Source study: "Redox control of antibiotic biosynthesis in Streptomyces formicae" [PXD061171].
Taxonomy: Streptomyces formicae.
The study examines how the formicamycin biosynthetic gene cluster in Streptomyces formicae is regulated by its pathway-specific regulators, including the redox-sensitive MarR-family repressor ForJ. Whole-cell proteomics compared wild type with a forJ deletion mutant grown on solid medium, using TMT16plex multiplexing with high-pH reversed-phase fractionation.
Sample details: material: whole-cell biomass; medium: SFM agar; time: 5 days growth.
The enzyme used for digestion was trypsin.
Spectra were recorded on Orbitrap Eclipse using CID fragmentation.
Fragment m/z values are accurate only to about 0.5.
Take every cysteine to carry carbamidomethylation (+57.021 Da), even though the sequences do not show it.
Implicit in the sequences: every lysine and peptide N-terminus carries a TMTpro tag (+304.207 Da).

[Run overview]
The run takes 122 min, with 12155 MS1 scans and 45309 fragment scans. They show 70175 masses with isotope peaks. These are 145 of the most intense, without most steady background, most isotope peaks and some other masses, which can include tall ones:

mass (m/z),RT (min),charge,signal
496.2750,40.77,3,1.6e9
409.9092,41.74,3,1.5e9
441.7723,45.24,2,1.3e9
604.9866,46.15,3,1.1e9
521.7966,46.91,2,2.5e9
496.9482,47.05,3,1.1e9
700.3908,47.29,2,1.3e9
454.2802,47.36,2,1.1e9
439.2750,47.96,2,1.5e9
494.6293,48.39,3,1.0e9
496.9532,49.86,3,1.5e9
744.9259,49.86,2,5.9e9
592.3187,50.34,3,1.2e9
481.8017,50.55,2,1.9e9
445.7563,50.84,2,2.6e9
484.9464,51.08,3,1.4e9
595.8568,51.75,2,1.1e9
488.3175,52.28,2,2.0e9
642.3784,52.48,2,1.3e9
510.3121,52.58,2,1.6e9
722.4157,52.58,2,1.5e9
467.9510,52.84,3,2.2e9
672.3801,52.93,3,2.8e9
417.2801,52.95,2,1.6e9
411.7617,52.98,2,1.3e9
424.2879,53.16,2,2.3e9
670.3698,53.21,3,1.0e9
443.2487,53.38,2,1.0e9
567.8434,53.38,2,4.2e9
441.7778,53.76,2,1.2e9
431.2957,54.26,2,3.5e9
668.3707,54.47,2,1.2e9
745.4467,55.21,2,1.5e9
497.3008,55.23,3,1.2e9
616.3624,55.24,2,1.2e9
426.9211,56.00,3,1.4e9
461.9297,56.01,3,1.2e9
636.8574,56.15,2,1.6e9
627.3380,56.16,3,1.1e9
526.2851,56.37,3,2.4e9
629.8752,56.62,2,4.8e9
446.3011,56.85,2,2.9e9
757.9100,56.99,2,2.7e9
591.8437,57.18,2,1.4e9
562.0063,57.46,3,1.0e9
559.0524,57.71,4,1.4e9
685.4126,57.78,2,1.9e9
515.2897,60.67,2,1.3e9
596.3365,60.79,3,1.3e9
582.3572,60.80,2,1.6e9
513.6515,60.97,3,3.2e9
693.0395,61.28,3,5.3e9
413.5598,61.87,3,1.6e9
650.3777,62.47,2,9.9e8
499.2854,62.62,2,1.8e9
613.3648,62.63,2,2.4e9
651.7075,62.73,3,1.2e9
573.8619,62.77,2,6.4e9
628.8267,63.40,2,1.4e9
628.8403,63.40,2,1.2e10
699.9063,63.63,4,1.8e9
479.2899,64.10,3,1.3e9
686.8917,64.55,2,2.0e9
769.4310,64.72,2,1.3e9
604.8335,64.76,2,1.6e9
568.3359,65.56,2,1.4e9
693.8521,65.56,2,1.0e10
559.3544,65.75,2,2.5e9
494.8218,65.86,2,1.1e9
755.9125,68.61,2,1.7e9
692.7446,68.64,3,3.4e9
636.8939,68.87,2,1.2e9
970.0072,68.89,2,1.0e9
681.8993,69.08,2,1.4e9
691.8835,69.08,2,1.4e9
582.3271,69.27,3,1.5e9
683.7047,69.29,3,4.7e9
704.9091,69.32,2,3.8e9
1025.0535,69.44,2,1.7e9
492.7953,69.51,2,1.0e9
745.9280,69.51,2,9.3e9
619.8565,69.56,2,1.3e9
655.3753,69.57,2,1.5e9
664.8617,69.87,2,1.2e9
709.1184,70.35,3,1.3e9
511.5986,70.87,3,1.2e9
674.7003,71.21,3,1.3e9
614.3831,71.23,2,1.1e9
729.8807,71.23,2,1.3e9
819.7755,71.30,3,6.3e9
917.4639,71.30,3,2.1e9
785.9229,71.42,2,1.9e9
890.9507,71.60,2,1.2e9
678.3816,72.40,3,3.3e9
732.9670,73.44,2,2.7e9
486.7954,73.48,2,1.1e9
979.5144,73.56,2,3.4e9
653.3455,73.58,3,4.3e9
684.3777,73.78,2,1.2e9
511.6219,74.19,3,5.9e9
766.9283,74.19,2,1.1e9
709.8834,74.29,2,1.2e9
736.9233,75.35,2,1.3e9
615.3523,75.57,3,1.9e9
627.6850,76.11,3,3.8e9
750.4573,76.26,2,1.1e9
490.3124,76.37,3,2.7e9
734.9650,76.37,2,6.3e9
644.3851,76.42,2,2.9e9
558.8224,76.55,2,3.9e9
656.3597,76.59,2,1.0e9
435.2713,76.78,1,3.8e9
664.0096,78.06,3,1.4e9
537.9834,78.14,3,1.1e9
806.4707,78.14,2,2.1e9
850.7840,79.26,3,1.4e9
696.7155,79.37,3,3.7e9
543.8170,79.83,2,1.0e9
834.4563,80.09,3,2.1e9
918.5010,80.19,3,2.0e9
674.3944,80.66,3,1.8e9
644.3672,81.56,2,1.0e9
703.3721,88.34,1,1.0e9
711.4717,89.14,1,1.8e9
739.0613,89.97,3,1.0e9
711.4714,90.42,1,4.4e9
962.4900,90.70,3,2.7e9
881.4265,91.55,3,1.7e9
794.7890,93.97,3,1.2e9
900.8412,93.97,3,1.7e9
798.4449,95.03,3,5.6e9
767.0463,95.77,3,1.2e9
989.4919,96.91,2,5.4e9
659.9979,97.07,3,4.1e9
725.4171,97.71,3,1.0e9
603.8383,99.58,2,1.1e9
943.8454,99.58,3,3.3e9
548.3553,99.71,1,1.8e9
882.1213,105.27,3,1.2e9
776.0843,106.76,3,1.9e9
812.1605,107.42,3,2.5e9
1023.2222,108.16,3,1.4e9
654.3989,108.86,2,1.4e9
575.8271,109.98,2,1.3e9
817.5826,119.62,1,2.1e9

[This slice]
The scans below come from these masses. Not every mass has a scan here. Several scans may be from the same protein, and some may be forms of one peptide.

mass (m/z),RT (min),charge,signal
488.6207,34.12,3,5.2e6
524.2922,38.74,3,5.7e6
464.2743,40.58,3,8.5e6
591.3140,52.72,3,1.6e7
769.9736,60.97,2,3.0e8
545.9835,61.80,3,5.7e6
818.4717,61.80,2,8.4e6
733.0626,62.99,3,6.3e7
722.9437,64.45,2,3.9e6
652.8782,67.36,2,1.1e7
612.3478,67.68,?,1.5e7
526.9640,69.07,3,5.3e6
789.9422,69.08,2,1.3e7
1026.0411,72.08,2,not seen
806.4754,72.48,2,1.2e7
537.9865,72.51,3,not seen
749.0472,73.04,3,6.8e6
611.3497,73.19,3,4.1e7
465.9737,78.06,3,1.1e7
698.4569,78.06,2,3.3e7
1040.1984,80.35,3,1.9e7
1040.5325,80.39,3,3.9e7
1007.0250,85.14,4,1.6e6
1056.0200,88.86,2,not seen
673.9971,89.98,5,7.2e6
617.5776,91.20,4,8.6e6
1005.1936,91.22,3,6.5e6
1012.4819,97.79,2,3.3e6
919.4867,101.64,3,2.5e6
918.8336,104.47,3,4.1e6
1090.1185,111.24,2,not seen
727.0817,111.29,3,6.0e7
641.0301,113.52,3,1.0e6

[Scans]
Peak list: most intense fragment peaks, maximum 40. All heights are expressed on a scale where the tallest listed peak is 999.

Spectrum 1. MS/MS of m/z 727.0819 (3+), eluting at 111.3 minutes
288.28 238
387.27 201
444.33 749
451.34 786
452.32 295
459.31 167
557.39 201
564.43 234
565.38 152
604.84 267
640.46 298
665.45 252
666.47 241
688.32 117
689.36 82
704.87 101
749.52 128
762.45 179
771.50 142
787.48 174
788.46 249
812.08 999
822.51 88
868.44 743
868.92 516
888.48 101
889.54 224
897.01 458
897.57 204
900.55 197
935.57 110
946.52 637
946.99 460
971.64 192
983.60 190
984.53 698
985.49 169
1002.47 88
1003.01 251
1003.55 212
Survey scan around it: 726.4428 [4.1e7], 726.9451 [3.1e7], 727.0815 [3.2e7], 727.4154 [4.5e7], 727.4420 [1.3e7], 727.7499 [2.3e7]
Proposed peptide: FLALSVSDAAEDVIGVIR [high]
Identified fragments: y2 (288.28) | y3 (387.27) | y4 (444.33) | y5 (557.39) | y7 (771.50) | y8 (900.55) | y9 (971.64) | b4 (749.52) | b6 (935.57) | b9 2+ (604.84) | b10 2+ (640.46) | b11 2+ (704.87) | b12 2+ (762.45) | b13 2+ (812.08) | b14 2+ (868.44) | b15 2+ (897.01) | b16 2+ (946.52) | b17 2+ (1003.01)

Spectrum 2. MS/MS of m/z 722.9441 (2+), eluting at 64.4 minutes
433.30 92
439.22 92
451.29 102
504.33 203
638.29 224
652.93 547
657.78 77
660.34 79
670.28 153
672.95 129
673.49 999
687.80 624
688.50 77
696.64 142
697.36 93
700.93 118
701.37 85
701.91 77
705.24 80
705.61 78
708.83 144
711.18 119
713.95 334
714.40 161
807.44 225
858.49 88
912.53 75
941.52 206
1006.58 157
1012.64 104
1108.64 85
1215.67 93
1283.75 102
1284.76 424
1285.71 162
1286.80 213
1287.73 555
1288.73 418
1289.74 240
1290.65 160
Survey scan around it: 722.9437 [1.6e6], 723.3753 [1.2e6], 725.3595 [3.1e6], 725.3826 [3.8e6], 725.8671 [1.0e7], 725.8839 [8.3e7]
Proposed peptide: GAAPIVVVGTTR [fairly high]
Identified fragments: y9 (941.52) | y10 (1012.64) | b2 (433.30) | b3 (504.33) | b7 (912.53) | precursor-H2O 2+ (713.95)

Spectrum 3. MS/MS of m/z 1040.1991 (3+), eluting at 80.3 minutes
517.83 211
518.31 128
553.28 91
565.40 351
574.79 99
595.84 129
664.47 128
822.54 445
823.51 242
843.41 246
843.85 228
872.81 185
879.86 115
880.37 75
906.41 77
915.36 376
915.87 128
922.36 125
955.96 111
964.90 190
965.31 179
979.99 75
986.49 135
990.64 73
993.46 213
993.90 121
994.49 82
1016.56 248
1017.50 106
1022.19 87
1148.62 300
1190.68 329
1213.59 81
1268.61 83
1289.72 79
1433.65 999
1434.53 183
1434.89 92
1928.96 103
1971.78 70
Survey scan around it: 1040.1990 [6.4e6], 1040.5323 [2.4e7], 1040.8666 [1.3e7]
Proposed peptide: TATSDFNGDGYPDLAVGVPDGTVGGK [fairly high]
Identified fragments: y3 (565.40) | y4 (664.47) | y6 (822.54) | y8 2+ (517.83) | y10 (1190.68) | y10 2+ (595.84) | y11 (1289.72) | y15 2+ (843.41) | b9 (1213.59) | b11 (1433.65) | b14 2+ (879.86) | b15 2+ (915.36) | b16 (1928.96) | b16 2+ (964.90) | b17 2+ (993.46) | b20 2+ (1148.62) | y8-H2O (1016.56) | b15-H2O 2+ (906.41) | b16-H2O 2+ (955.96) | b23-H2O 2+ (1268.61) | y8-H2O 13C (1017.50) | b11 13C (1434.53)

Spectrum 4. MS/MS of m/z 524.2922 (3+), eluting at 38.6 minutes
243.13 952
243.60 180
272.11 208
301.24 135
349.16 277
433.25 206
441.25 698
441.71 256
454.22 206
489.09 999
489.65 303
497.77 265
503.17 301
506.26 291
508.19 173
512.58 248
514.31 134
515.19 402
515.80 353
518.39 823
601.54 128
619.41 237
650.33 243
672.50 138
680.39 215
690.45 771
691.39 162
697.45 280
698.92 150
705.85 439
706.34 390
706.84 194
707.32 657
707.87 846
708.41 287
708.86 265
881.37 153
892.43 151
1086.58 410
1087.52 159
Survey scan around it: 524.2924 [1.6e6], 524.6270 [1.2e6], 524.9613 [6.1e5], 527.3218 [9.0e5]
Proposed peptide: GAVSAPSPDGRPR [high]
Identified fragments: y2 (272.11) | y4 2+ (243.13) | y6 (697.45) | y6 2+ (349.16) | y8 (881.37) | y8 2+ (441.25) | b2 (433.25) | b4 (619.41) | b5 (690.45) | b9 (1086.58) | b11 2+ (650.33) | b12 2+ (698.92) | y6-NH3 (680.39) | b3-H2O (514.31) | b4-H2O (601.54) | b5-H2O (672.50) | precursor-H2O 3+ (518.39) | b5 13C (691.39) | b9 13C (1087.52)

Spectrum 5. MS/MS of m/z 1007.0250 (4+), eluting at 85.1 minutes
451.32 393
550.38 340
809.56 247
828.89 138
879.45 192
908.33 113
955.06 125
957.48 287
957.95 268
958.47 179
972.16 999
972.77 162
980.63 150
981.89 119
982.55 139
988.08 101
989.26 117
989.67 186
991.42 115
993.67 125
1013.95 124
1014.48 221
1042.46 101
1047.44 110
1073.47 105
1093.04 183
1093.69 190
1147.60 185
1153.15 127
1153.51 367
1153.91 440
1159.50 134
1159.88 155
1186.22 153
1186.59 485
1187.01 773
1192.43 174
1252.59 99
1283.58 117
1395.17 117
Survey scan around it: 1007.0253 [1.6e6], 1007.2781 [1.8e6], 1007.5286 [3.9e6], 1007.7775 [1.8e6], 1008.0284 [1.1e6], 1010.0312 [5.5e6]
Proposed peptide: HFEAYSEDPYLTGVIGTGYVQGVQSGGVGTTVK [fairly high]
Identified fragments: y1 (451.32) | y2 (550.38) | y5 (809.56) | b8 (1283.58) | b11 2+ (828.89) | b12 2+ (879.45) | b14 2+ (957.48) | b15 2+ (1013.95) | b16 2+ (1042.46) | b17 2+ (1093.04) | b20 2+ (1252.59) | b23 2+ (1395.17) | y6 or b13 2+ (908.33)

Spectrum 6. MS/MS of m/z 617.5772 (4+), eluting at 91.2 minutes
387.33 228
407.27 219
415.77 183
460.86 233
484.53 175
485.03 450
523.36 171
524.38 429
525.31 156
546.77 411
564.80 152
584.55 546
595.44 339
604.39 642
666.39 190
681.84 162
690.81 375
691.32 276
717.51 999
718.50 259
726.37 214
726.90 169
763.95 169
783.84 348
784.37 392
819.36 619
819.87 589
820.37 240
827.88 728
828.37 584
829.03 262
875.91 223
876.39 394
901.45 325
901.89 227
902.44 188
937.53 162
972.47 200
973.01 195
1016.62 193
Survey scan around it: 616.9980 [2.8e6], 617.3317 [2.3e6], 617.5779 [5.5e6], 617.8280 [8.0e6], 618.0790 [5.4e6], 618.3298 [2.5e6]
Proposed peptide: EGLLLADAHDGEEFAAHVLR [high]
Identified fragments: y3 (387.33) | y4 (524.38) | y5 (595.44) | y6 (666.39) | y7 2+ (407.27) | y10 2+ (564.80) | y12 2+ (690.81) | y13 2+ (726.37) | y14 2+ (784.37) | y15 2+ (819.36) | y15 3+ (546.77) | y16 2+ (876.39) | y16 3+ (584.55) | b3 (604.39) | b4 (717.51) | b7 (1016.62) | b13 2+ (827.88) | b14 2+ (901.45) | b16 2+ (972.47) | y12-H2O 2+ (681.84) | y4 13C (525.31) | b4 13C (718.50)

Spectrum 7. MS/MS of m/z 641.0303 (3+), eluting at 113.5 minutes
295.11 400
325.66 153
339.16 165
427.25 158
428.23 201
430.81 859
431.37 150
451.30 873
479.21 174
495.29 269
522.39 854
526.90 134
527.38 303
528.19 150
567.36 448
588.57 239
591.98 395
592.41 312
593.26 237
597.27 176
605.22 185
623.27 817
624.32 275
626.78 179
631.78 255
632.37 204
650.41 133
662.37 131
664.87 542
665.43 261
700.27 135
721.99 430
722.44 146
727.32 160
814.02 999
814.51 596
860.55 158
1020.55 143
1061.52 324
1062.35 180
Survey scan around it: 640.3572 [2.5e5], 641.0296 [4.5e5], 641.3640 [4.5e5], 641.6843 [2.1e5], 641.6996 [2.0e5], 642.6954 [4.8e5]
Proposed peptide: not identified

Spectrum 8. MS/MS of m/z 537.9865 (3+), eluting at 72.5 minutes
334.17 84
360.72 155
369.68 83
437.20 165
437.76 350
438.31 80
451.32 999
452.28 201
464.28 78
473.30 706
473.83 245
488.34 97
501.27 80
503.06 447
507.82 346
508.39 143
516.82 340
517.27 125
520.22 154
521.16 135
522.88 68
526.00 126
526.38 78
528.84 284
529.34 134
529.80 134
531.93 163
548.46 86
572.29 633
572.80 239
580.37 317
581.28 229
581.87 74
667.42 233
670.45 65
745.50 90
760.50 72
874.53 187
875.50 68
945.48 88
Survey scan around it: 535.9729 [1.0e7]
Proposed peptide: VLDIEASEK [high]
Identified fragments: y1 (451.32) | y2 (580.37) | y3 (667.42) | y3 2+ (334.17) | y4 2+ (369.68) | y7 2+ (548.46) | b4 (745.50) | b5 (874.53) | b5 2+ (437.76) | b6 (945.48) | b6 2+ (473.30) | b7 2+ (516.82) | y4-H2O 2+ (360.72) | b6-H2O 2+ (464.28) | b7-H2O 2+ (507.82) | b8-H2O 2+ (572.29) | y1 13C (452.28) | b5 13C (875.50)

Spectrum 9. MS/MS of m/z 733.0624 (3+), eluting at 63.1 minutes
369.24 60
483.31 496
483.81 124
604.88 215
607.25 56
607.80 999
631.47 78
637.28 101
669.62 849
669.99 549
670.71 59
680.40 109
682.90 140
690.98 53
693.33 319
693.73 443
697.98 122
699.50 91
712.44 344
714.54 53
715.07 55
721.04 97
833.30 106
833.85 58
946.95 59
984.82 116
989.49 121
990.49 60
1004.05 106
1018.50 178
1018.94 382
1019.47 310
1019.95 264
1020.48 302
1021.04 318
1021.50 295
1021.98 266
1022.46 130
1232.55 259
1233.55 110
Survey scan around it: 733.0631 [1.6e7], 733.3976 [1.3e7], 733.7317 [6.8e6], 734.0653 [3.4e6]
Proposed peptide: KLDAGDRPPFDADAT [fairly high]
Identified fragments: y8 (833.30) | y9 (989.49) | y12 (1232.55) | b1 2+ (369.24) | b3 2+ (483.31) | b6 2+ (604.88) | b7 2+ (682.90) | b12 2+ (946.95) | b12 3+ (631.47) | b13 2+ (1004.05) | b13 3+ (669.99) | b14 3+ (693.73) | b11 3+ or y12-H2O 2+ (607.80) | y9 13C (990.49) | y12 13C (1233.55)

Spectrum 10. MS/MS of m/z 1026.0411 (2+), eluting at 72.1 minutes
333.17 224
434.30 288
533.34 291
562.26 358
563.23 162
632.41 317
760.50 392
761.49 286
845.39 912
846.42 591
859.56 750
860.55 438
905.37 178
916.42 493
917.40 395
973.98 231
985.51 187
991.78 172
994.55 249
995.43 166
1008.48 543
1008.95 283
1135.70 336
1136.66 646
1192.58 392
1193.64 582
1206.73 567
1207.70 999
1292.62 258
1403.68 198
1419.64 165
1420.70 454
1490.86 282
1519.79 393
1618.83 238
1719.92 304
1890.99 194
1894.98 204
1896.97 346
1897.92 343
Proposed peptide: EVVQVYLAPADNDGTR [high]
Identified fragments: y3 (333.17) | y5 (562.26) | y8 (845.39) | y9 (916.42) | y11 (1192.58) | y13 (1419.64) | b1 (434.30) | b2 (533.34) | b3 (632.41) | b4 (760.50) | b5 (859.56) | b7 (1135.70) | b8 (1206.73) | a6 (994.55) | y5 13C (563.23) | y8 13C (846.42) | b5 13C (860.55)

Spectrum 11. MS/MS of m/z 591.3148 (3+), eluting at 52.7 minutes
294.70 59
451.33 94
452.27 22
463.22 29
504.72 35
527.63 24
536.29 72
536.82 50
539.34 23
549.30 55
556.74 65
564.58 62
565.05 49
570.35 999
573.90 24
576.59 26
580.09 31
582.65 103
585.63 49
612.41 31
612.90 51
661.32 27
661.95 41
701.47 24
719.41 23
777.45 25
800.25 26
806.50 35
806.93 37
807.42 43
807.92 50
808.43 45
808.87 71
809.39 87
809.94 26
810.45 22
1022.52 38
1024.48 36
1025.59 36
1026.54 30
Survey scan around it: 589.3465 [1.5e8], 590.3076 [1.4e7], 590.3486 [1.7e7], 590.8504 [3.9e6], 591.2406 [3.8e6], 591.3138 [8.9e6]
Proposed peptide: EDFNNM[+15.9949]IHK [fairly high]
Identified fragments: y1 (451.33) | y3 (701.47) | y7 2+ (612.41) | b2 (549.30) | b6 2+ (536.29) | y2-H2O (570.35) | y1 13C (452.27)

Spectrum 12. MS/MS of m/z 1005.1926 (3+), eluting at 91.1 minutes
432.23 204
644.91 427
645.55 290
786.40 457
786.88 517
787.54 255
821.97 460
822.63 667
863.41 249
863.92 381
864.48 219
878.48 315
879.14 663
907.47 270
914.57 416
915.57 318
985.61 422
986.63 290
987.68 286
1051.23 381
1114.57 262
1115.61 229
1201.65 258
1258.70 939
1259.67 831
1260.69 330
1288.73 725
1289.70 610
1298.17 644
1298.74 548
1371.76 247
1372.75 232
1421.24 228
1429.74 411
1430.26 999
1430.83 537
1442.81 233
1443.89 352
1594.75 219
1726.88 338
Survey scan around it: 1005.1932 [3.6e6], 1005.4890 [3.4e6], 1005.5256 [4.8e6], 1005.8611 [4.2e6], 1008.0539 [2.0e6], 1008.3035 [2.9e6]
Proposed peptide: DGRDDLIAGAPGEAIGSEAGAGAAWLLR [fairly high]
Identified fragments: y9 (914.57) | y10 (985.61) | y12 (1201.65) | y13 (1258.70) | y14 (1371.76) | y18 2+ (863.92) | b5 (863.41) | b5 2+ (432.23) | b10 (1288.73) | b10 2+ (644.91) | b14 2+ (821.97) | b15 2+ (878.48) | b16 2+ (907.47) | y16 2+ or b13 2+ (786.88) | y11 or b21 2+ (1114.57) | b12 or y15 (1442.81) | y10 13C (986.63) | y13 13C (1259.67) | b10 13C (1289.70) | y14 13C (1372.75)

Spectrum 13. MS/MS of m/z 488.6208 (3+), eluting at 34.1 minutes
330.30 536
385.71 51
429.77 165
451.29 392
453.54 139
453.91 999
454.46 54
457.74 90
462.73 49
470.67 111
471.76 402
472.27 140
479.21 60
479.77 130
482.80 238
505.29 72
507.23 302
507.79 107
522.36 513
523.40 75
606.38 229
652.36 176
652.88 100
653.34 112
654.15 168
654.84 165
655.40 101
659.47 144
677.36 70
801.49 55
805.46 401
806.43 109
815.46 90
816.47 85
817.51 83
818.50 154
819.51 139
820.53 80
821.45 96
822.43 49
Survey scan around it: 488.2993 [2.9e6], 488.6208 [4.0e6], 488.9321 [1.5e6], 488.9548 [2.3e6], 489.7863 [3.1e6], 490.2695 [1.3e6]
Proposed peptide: ATEAQHAK [high]
Identified fragments: y1 (451.29) | y2 (522.36) | y3 (659.47) | y5 2+ (429.77) | b3 (606.38) | b4 (677.36) | b5 (805.46) | b6 2+ (471.76) | b7 2+ (507.23) | y2-NH3 (505.29) | b6-H2O 2+ (462.73) | precursor-H2O 3+ (482.80) | y2 13C (523.40) | b5 13C (806.43)

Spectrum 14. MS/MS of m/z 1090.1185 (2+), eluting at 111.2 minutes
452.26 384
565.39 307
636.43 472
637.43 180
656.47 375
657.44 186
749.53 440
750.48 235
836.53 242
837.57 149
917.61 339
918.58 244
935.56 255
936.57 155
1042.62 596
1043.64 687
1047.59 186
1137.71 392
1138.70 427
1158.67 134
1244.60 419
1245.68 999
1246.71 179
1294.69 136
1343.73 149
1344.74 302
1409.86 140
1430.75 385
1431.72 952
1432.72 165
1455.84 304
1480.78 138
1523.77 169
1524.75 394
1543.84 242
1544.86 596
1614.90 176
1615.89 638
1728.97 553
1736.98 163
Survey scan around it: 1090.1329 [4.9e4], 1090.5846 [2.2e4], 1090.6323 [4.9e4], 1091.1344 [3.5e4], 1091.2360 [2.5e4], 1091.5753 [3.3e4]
Proposed peptide: FLALSVSDAAEDVIGVIR [fairly high]
Identified fragments: y6 (656.47) | y10 (1042.62) | y12 (1244.60) | y13 (1343.73) | y14 (1430.75) | y15 (1543.84) | y16 (1614.90) | b1 (452.26) | b2 (565.39) | b3 (636.43) | b4 (749.53) | b5 (836.53) | b6 (935.56) | b8 (1137.71) | b12 (1523.77) | b6-H2O (917.61) | b3 13C (637.43) | y6 13C (657.44) | b4 13C (750.48) | b5 13C (837.57) | b6-H2O 13C (918.58) | b6 13C (936.57)

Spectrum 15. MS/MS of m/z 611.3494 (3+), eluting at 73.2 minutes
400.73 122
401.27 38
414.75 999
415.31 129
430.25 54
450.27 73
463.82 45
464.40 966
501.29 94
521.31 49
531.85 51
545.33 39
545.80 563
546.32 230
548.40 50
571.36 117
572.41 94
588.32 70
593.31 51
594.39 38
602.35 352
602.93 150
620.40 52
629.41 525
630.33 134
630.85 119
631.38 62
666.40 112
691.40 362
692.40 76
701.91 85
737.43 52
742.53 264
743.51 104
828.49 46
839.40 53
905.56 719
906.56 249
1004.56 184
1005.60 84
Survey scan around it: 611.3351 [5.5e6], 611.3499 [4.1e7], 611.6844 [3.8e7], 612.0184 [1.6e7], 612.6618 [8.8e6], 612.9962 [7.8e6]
Proposed peptide: SEVAHVYLGAAAALR [high]
Identified fragments: y4 (430.25) | y5 (501.29) | y6 (572.41) | y7 (629.41) | y8 (742.53) | y9 (905.56) | y10 (1004.56) | y11 2+ (571.36) | b2 (521.31) | b3 (620.40) | b4 (691.40) | b5 (828.49) | b5 2+ (414.75) | b6 2+ (464.40) | b7 2+ (545.80) | b9 2+ (630.85) | b10 2+ (666.40) | b11 2+ (701.91) | b12 2+ (737.43) | b8 2+ or b3-H2O (602.35) | y7 13C (630.33) | b4 13C (692.40) | y8 13C (743.51) | y9 13C (906.56) | y10 13C (1005.60)

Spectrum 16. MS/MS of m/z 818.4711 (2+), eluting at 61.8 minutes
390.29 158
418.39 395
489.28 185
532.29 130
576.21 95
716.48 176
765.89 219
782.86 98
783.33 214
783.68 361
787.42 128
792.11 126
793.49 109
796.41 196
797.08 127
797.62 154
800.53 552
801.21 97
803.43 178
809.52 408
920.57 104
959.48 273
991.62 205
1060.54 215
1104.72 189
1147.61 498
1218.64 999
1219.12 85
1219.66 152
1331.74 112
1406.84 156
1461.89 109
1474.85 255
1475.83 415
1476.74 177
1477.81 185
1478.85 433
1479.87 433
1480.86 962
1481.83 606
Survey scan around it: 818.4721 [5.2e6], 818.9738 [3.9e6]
Proposed peptide: LASTGSVALSGAAAR [high]
Identified fragments: y6 (532.29) | y11 (959.48) | y12 (1060.54) | y13 (1147.61) | y14 (1218.64) | b1 (418.39) | b2 (489.28) | b7 (920.57) | b8 (991.62) | b9 (1104.72) | b14 (1461.89) | b6-H2O (803.43) | a1 (390.29) | a6 (793.49) | y8 or b5-H2O (716.48) | precursor-H2O 2+ (809.52)

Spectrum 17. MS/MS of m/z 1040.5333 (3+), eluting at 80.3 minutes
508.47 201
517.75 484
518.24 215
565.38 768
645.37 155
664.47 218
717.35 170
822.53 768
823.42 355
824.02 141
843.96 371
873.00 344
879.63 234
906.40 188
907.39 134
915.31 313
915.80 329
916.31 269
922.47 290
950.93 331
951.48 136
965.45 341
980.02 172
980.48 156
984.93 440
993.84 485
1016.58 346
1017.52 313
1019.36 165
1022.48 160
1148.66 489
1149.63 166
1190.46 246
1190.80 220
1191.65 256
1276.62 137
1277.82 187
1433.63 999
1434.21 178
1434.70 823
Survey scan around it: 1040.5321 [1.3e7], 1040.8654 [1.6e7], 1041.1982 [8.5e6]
Proposed peptide: TATSDFNGDGYPDLAVGVPDGTVGGK with an M+1 precursor [fairly high]
Identified fragments: y2 (508.47) | y3 (565.38) | y4 (664.47) | y6 (822.53) | y8 2+ (517.75) | y10 (1190.80) | y11 2+ (645.37) | y15 2+ (843.96) | b11 (1433.63) | b11 2+ (717.35) | b15 2+ (915.80) | b16 2+ (965.45) | b17 2+ (993.84) | b23 2+ (1277.82) | y8-H2O (1016.58) | b15-H2O 2+ (906.40)

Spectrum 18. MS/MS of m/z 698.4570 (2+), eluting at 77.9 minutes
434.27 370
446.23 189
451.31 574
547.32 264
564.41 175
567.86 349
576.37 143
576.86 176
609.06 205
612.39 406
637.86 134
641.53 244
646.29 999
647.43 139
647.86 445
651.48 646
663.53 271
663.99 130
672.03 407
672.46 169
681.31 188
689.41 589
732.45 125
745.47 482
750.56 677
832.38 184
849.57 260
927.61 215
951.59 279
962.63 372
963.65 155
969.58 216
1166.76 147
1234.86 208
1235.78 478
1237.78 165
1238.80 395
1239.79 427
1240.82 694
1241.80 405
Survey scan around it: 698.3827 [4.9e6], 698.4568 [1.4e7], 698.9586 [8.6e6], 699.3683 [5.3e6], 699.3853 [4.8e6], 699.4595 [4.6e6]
Proposed peptide: ELVVSLK [high]
Identified fragments: y1 (451.31) | y2 (564.41) | y3 (651.48) | y4 (750.56) | y5 (849.57) | y6 (962.63) | b1 (434.27) | b2 (547.32) | b3 (646.29) | b4 (745.47) | b5 (832.38) | y4-H2O (732.45) | b6-H2O (927.61) | precursor-H2O 2+ (689.41) | b3 13C (647.43) | y6 13C (963.65)

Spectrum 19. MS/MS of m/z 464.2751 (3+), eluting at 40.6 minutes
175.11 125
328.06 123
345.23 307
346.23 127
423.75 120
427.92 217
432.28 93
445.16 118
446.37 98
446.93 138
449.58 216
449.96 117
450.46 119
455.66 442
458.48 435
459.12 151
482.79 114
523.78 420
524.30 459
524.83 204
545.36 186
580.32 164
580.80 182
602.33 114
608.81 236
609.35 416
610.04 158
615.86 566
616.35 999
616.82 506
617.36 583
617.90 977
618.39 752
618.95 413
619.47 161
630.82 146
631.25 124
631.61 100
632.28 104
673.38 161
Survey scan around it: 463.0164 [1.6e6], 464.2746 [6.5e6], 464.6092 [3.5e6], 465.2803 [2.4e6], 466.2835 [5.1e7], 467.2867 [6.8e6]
Proposed peptide: RTGVQAEIGR [high]
Identified fragments: y1 (175.11) | y3 (345.23) | y5 (545.36) | y6 (673.38) | b5 2+ (423.75) | b7 2+ (524.30) | b8 2+ (580.32) | b9 2+ (609.35) | b3-NH3 (602.33) | precursor-H2O 3+ (458.48)

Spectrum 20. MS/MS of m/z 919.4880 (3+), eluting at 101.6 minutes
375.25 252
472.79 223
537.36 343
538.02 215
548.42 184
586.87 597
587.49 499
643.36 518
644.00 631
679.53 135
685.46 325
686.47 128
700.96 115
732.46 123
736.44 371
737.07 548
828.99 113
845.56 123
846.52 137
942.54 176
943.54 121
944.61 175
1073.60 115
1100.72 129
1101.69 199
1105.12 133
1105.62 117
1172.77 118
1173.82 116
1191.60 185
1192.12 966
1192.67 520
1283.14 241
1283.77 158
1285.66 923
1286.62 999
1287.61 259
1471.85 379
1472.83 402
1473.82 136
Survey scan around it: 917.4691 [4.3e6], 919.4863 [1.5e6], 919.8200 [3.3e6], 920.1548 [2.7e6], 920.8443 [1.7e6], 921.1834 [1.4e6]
Proposed peptide: QVAELVEVLDAPSWDDPNVTVR [fairly high]
Identified fragments: y3 (375.25) | y6 (685.46) | y9 (1101.69) | y11 (1285.66) | y11 2+ (643.36) | b4 (732.46) | b5 (845.56) | b6 (944.61) | b6 2+ (472.79) | b7 (1073.60) | b7 2+ (537.36) | b8 (1172.77) | b8 2+ (586.87) | b10 2+ (700.96) | b11 (1471.85) | b19 2+ (1191.60) | y13 2+ or b11 2+ (736.44) | y6 13C (686.47) | b11 13C (1472.83)

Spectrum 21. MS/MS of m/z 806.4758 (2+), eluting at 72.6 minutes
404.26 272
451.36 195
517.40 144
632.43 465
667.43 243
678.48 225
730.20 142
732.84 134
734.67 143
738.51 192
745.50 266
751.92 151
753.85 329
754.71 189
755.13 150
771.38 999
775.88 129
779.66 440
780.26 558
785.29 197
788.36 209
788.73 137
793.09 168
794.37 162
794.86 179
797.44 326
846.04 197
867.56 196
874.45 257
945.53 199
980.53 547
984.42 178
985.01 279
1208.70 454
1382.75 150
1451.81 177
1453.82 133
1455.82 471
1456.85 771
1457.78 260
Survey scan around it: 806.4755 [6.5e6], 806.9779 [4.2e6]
The same neutral mass as scan 8, at another charge and at about the same time. The peaks in common include that scan's b4, b5, b6, y1 and y3.
Proposed peptide: VLDIEASEK [high]
Identified fragments: y1 (451.36) | y3 (667.43) | y4 (738.51) | y5 (867.56) | y6 (980.53) | y8 (1208.70) | b1 (404.26) | b2 (517.40) | b3 (632.43) | b4 (745.50) | b5 (874.45) | b6 (945.53) | precursor-H2O 2+ (797.44)

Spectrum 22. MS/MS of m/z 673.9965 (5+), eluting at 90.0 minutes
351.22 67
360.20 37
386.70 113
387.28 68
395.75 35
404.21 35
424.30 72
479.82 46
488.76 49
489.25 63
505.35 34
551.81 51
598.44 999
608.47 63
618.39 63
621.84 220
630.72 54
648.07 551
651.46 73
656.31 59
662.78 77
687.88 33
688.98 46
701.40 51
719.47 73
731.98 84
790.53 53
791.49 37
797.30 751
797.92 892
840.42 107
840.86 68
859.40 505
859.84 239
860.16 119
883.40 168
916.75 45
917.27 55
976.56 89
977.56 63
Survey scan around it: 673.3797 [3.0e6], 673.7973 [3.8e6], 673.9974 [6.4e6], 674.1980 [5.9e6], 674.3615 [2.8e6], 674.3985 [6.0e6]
Proposed peptide: VTLTAGEPVEISLLHPLDKEYK with an M+1 precursor [high]
Identified fragments: y13 3+ (731.98) | y15 3+ (797.30) | y16 3+ (840.42) | y17 3+ (859.40) | b1 (404.21) | b2 (505.35) | b3 (618.39) | b4 (719.47) | b5 (790.53) | b7 (976.56) | b4-H2O (701.40) | b7 13C (977.56)

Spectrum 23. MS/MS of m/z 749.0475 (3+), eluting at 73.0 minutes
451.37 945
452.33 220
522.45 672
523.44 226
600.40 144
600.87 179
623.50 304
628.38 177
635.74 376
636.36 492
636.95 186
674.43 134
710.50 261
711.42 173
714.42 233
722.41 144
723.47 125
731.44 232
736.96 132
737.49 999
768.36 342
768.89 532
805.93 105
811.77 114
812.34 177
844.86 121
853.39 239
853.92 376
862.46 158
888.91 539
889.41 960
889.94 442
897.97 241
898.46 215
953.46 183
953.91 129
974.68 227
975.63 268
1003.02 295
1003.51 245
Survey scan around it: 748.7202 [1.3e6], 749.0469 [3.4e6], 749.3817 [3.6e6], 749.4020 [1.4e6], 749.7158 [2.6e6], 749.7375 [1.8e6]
Proposed peptide: NVGFSEGFDDYSTAK [fairly high]
Identified fragments: y1 (451.37) | y2 (522.45) | y3 (623.50) | y4 (710.50) | b4 (722.41) | b11 2+ (768.36) | b13 2+ (862.46) | b14 2+ (897.97) | b14-H2O 2+ (888.91) | y1 13C (452.33) | y2 13C (523.44)

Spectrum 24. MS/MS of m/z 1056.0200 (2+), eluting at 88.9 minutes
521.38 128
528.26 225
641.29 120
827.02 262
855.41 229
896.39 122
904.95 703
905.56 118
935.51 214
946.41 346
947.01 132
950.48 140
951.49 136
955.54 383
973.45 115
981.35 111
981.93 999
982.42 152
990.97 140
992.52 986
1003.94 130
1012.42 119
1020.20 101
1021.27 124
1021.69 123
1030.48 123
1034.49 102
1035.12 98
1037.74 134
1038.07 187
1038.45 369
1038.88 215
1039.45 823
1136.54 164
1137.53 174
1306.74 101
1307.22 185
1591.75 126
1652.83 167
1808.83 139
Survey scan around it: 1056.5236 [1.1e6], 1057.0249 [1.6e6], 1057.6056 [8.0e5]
Proposed peptide: SEPANFWNTDNAGVTAL [low]
Identified fragments: b2 (521.38) | b6 (950.48) | b7 (1136.54)

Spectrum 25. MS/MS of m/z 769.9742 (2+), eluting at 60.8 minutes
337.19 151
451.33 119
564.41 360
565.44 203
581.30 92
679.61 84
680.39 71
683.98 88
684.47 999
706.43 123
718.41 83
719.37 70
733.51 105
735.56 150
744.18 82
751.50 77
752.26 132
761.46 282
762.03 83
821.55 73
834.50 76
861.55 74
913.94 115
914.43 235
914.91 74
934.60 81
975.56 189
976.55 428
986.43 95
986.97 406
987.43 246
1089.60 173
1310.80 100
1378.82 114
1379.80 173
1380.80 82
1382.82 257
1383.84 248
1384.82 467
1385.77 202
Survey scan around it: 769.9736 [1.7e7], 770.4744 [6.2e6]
Proposed peptide: no reliable match

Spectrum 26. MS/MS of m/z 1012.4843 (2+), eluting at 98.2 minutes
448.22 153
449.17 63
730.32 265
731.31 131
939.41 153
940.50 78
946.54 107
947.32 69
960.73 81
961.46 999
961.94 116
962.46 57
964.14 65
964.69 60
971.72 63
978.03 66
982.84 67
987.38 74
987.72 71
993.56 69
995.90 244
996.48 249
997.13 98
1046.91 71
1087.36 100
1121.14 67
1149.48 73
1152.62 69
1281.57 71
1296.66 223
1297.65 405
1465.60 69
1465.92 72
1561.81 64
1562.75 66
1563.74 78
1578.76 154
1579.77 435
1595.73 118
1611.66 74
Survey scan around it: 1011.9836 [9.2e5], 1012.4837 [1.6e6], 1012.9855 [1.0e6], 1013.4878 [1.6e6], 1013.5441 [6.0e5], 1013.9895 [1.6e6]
Proposed peptide: unidentified

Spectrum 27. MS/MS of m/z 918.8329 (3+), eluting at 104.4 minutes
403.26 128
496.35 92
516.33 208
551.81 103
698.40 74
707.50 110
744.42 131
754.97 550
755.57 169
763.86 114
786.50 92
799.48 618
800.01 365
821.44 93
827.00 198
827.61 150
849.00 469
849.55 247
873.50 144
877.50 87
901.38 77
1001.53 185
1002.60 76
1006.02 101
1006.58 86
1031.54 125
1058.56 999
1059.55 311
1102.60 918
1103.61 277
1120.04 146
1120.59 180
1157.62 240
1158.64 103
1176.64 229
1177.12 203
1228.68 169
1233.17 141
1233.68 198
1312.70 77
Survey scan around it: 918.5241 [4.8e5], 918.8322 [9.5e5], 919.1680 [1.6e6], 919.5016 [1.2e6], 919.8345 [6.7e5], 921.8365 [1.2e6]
Proposed peptide: TANDDPLAPLTLAVGQEDLLLDR [high]
Identified fragments: y3 (403.26) | y4 (516.33) | y6 (744.42) | y7 (873.50) | y8 (1001.53) | y9 (1058.56) | y10 (1157.62) | y11 (1228.68) | y15 2+ (827.00) | b5 (821.44) | b7 (1031.54) | b8 (1102.60) | b8 2+ (551.81) | b10 (1312.70) | b11 2+ (707.50) | b12 2+ (763.86) | b13 2+ (799.48) | b14 2+ (849.00) | b15 2+ (877.50) | b17 2+ (1006.02) | b19 2+ (1120.04) | b20 2+ (1176.64) | b21 2+ (1233.17) | b6-NH3 (901.38) | b11-H2O 2+ (698.40) | b12-H2O 2+ (754.97) | y8 13C (1002.60) | y9 13C (1059.55) | b8 13C (1103.61) | y10 13C (1158.64)

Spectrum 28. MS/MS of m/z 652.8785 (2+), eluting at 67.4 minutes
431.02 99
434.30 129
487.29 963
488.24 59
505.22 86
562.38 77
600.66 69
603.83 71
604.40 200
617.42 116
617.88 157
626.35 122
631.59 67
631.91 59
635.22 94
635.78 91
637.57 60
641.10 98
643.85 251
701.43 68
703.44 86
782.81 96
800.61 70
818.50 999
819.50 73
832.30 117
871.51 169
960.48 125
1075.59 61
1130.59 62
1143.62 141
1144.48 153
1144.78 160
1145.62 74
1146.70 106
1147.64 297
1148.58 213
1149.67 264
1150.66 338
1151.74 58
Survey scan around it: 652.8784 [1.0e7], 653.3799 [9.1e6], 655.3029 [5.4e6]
Proposed peptide: EAVVDAALGR [high]
Identified fragments: y5 (487.29) | y7 (701.43) | y9 (871.51) | b1 (434.30) | b2 (505.22) | b3 (604.40) | b4 (703.44) | b5 (818.50) | b7 (960.48) | b9 (1130.59) | precursor-H2O 2+ (643.85) | b5 13C (819.50)

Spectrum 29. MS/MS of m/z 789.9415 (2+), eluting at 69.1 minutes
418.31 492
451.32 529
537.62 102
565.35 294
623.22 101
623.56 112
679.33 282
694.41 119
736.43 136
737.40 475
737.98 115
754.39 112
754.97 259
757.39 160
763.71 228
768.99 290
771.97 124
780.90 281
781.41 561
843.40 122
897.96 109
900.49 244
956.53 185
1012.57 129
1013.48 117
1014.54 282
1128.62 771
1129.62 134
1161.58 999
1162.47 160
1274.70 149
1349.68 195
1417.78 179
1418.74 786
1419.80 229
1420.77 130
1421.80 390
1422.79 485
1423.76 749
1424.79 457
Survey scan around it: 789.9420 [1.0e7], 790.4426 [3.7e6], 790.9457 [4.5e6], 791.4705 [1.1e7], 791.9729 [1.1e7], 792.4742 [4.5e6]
Proposed peptide: IFNGGYGDK [high]
Identified fragments: y1 (451.32) | y3 (623.56) | y5 (843.40) | y6 (900.49) | y7 (1014.54) | y8 (1161.58) | b1 (418.31) | b2 (565.35) | b3 (679.33) | b4 (736.43) | b6 (956.53) | b8 (1128.62) | precursor-H2O 2+ (781.41) | b8 13C (1129.62) | y8 13C (1162.47)

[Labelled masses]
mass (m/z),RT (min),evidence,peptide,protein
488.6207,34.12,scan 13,ATEAQHAK,Acetyl-coenzyme A carboxyl transferase alpha chain (A0A291QG11)
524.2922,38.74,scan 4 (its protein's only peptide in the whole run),GAVSAPSPDGRPR,Integral membrane protein (A0A291QEI1) (rests on one peptide)
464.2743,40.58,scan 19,RTGVQAEIGR,"Regulatory protein, LuxR:Response regulator receiver (A0A291QDL5)"
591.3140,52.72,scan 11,EDFNNM[+15.9949]IHK,Sugar ABC transporter sugar-binding protein (A0A291QHK6)
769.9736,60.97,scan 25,unknown,-
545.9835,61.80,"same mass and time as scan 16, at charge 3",LASTGSVALSGAAAR,Beta-glucosidase (A0A291Q6S7)
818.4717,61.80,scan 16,LASTGSVALSGAAAR,Beta-glucosidase (A0A291Q6S7)
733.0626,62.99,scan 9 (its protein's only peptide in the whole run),KLDAGDRPPFDADAT,tatB (rests on one peptide)
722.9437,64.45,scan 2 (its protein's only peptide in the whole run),GAAPIVVVGTTR,Putative exported protease (A0A291QD07) (rests on one peptide)
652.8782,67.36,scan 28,EAVVDAALGR,Beta-glucosidase (A0A291Q6S7)
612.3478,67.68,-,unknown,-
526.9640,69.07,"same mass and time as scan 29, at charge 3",IFNGGYGDK,Sugar ABC transporter sugar-binding protein (A0A291QHK6)
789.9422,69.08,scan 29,IFNGGYGDK,Sugar ABC transporter sugar-binding protein (A0A291QHK6)
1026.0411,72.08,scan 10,EVVQVYLAPADNDGTR,Beta-glucosidase (A0A291Q6S7)
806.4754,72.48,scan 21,VLDIEASEK,Acetyl-coenzyme A carboxyl transferase alpha chain (A0A291QG11)
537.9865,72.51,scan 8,VLDIEASEK,Acetyl-coenzyme A carboxyl transferase alpha chain (A0A291QG11)
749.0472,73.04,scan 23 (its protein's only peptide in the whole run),NVGFSEGFDDYSTAK,Molybdopterin-dependent oxidoreductase (A0ABY3WHK7) (rests on one peptide)
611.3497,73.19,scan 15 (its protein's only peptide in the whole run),SEVAHVYLGAAAALR,chorismate mutase (A0A291Q5B9) (rests on one peptide)
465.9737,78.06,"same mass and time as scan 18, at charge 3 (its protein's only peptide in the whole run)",ELVVSLK,Multimodular transpeptidase-transglycosylase (A0A291QEN7) (rests on one peptide)
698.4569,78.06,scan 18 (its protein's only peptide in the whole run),ELVVSLK,Multimodular transpeptidase-transglycosylase (A0A291QEN7) (rests on one peptide)
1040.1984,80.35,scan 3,TATSDFNGDGYPDLAVGVPDGTVGGK,Putative integrin-like protein (A0A291Q101)
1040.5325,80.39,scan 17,TATSDFNGDGYPDLAVGVPDGTVGGK with an M+1 precursor,Putative integrin-like protein (A0A291Q101)
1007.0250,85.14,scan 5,HFEAYSEDPYLTGVIGTGYVQGVQSGGVGTTVK,Beta-glucosidase (A0A291Q6S7)
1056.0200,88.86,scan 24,SEPANFWNTDNAGVTAL (uncertain),"Putative integrin-like protein (A0A291Q101), if the peptide is right"
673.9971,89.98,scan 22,VTLTAGEPVEISLLHPLDKEYK with an M+1 precursor,Beta-glucosidase (A0A291Q6S7)
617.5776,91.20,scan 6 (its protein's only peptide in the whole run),EGLLLADAHDGEEFAAHVLR,Trehalose synthase (A0A291Q2I5) (rests on one peptide)
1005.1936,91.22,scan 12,DGRDDLIAGAPGEAIGSEAGAGAAWLLR,Putative integrin-like protein (A0A291Q101)
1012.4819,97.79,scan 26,unknown,-
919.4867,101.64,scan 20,QVAELVEVLDAPSWDDPNVTVR,Sugar ABC transporter sugar-binding protein (A0A291QHK6)
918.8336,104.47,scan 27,TANDDPLAPLTLAVGQEDLLLDR,DNA polymerase III subunit delta (A0A291Q824)
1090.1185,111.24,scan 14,FLALSVSDAAEDVIGVIR,"Regulatory protein, LuxR:Response regulator receiver (A0A291QDL5)"
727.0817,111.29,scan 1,FLALSVSDAAEDVIGVIR,"Regulatory protein, LuxR:Response regulator receiver (A0A291QDL5)"
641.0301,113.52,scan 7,unknown,-

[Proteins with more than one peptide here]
- Scans 1, 14 and 19: 2 peptides of Regulatory protein, LuxR:Response regulator receiver (KY5_4882, A0A291QDL5). These scans cover residues 37-46 and 107-124 of its 241 residues.
- Scans 3, 12 and 17: 2 peptides of Putative integrin-like protein (KY5_0175c, A0A291Q101). These scans cover residues 34-59 and 358-385 of its 488 residues. Scan 24 may belong here too.
- Scans 5, 10, 16, 22 and 28: 5 peptides of Beta-glucosidase (KY5_2472c, A0A291Q6S7). These scans cover residues 17-26, 128-160, 340-354, 509-530 and 736-751 of its 817 residues.
- Scans 8, 13 and 21: 2 peptides of Acetyl-coenzyme A carboxyl transferase alpha chain (KY5_5712, A0A291QG11). These scans cover residues 42-49 and 351-359 of its 533 residues.
- Scans 11, 20 and 29: 3 peptides of Sugar ABC transporter sugar-binding protein (KY5_6173, A0A291QHK6). These scans cover residues 65-73, 135-156 and 435-443 of its 477 residues.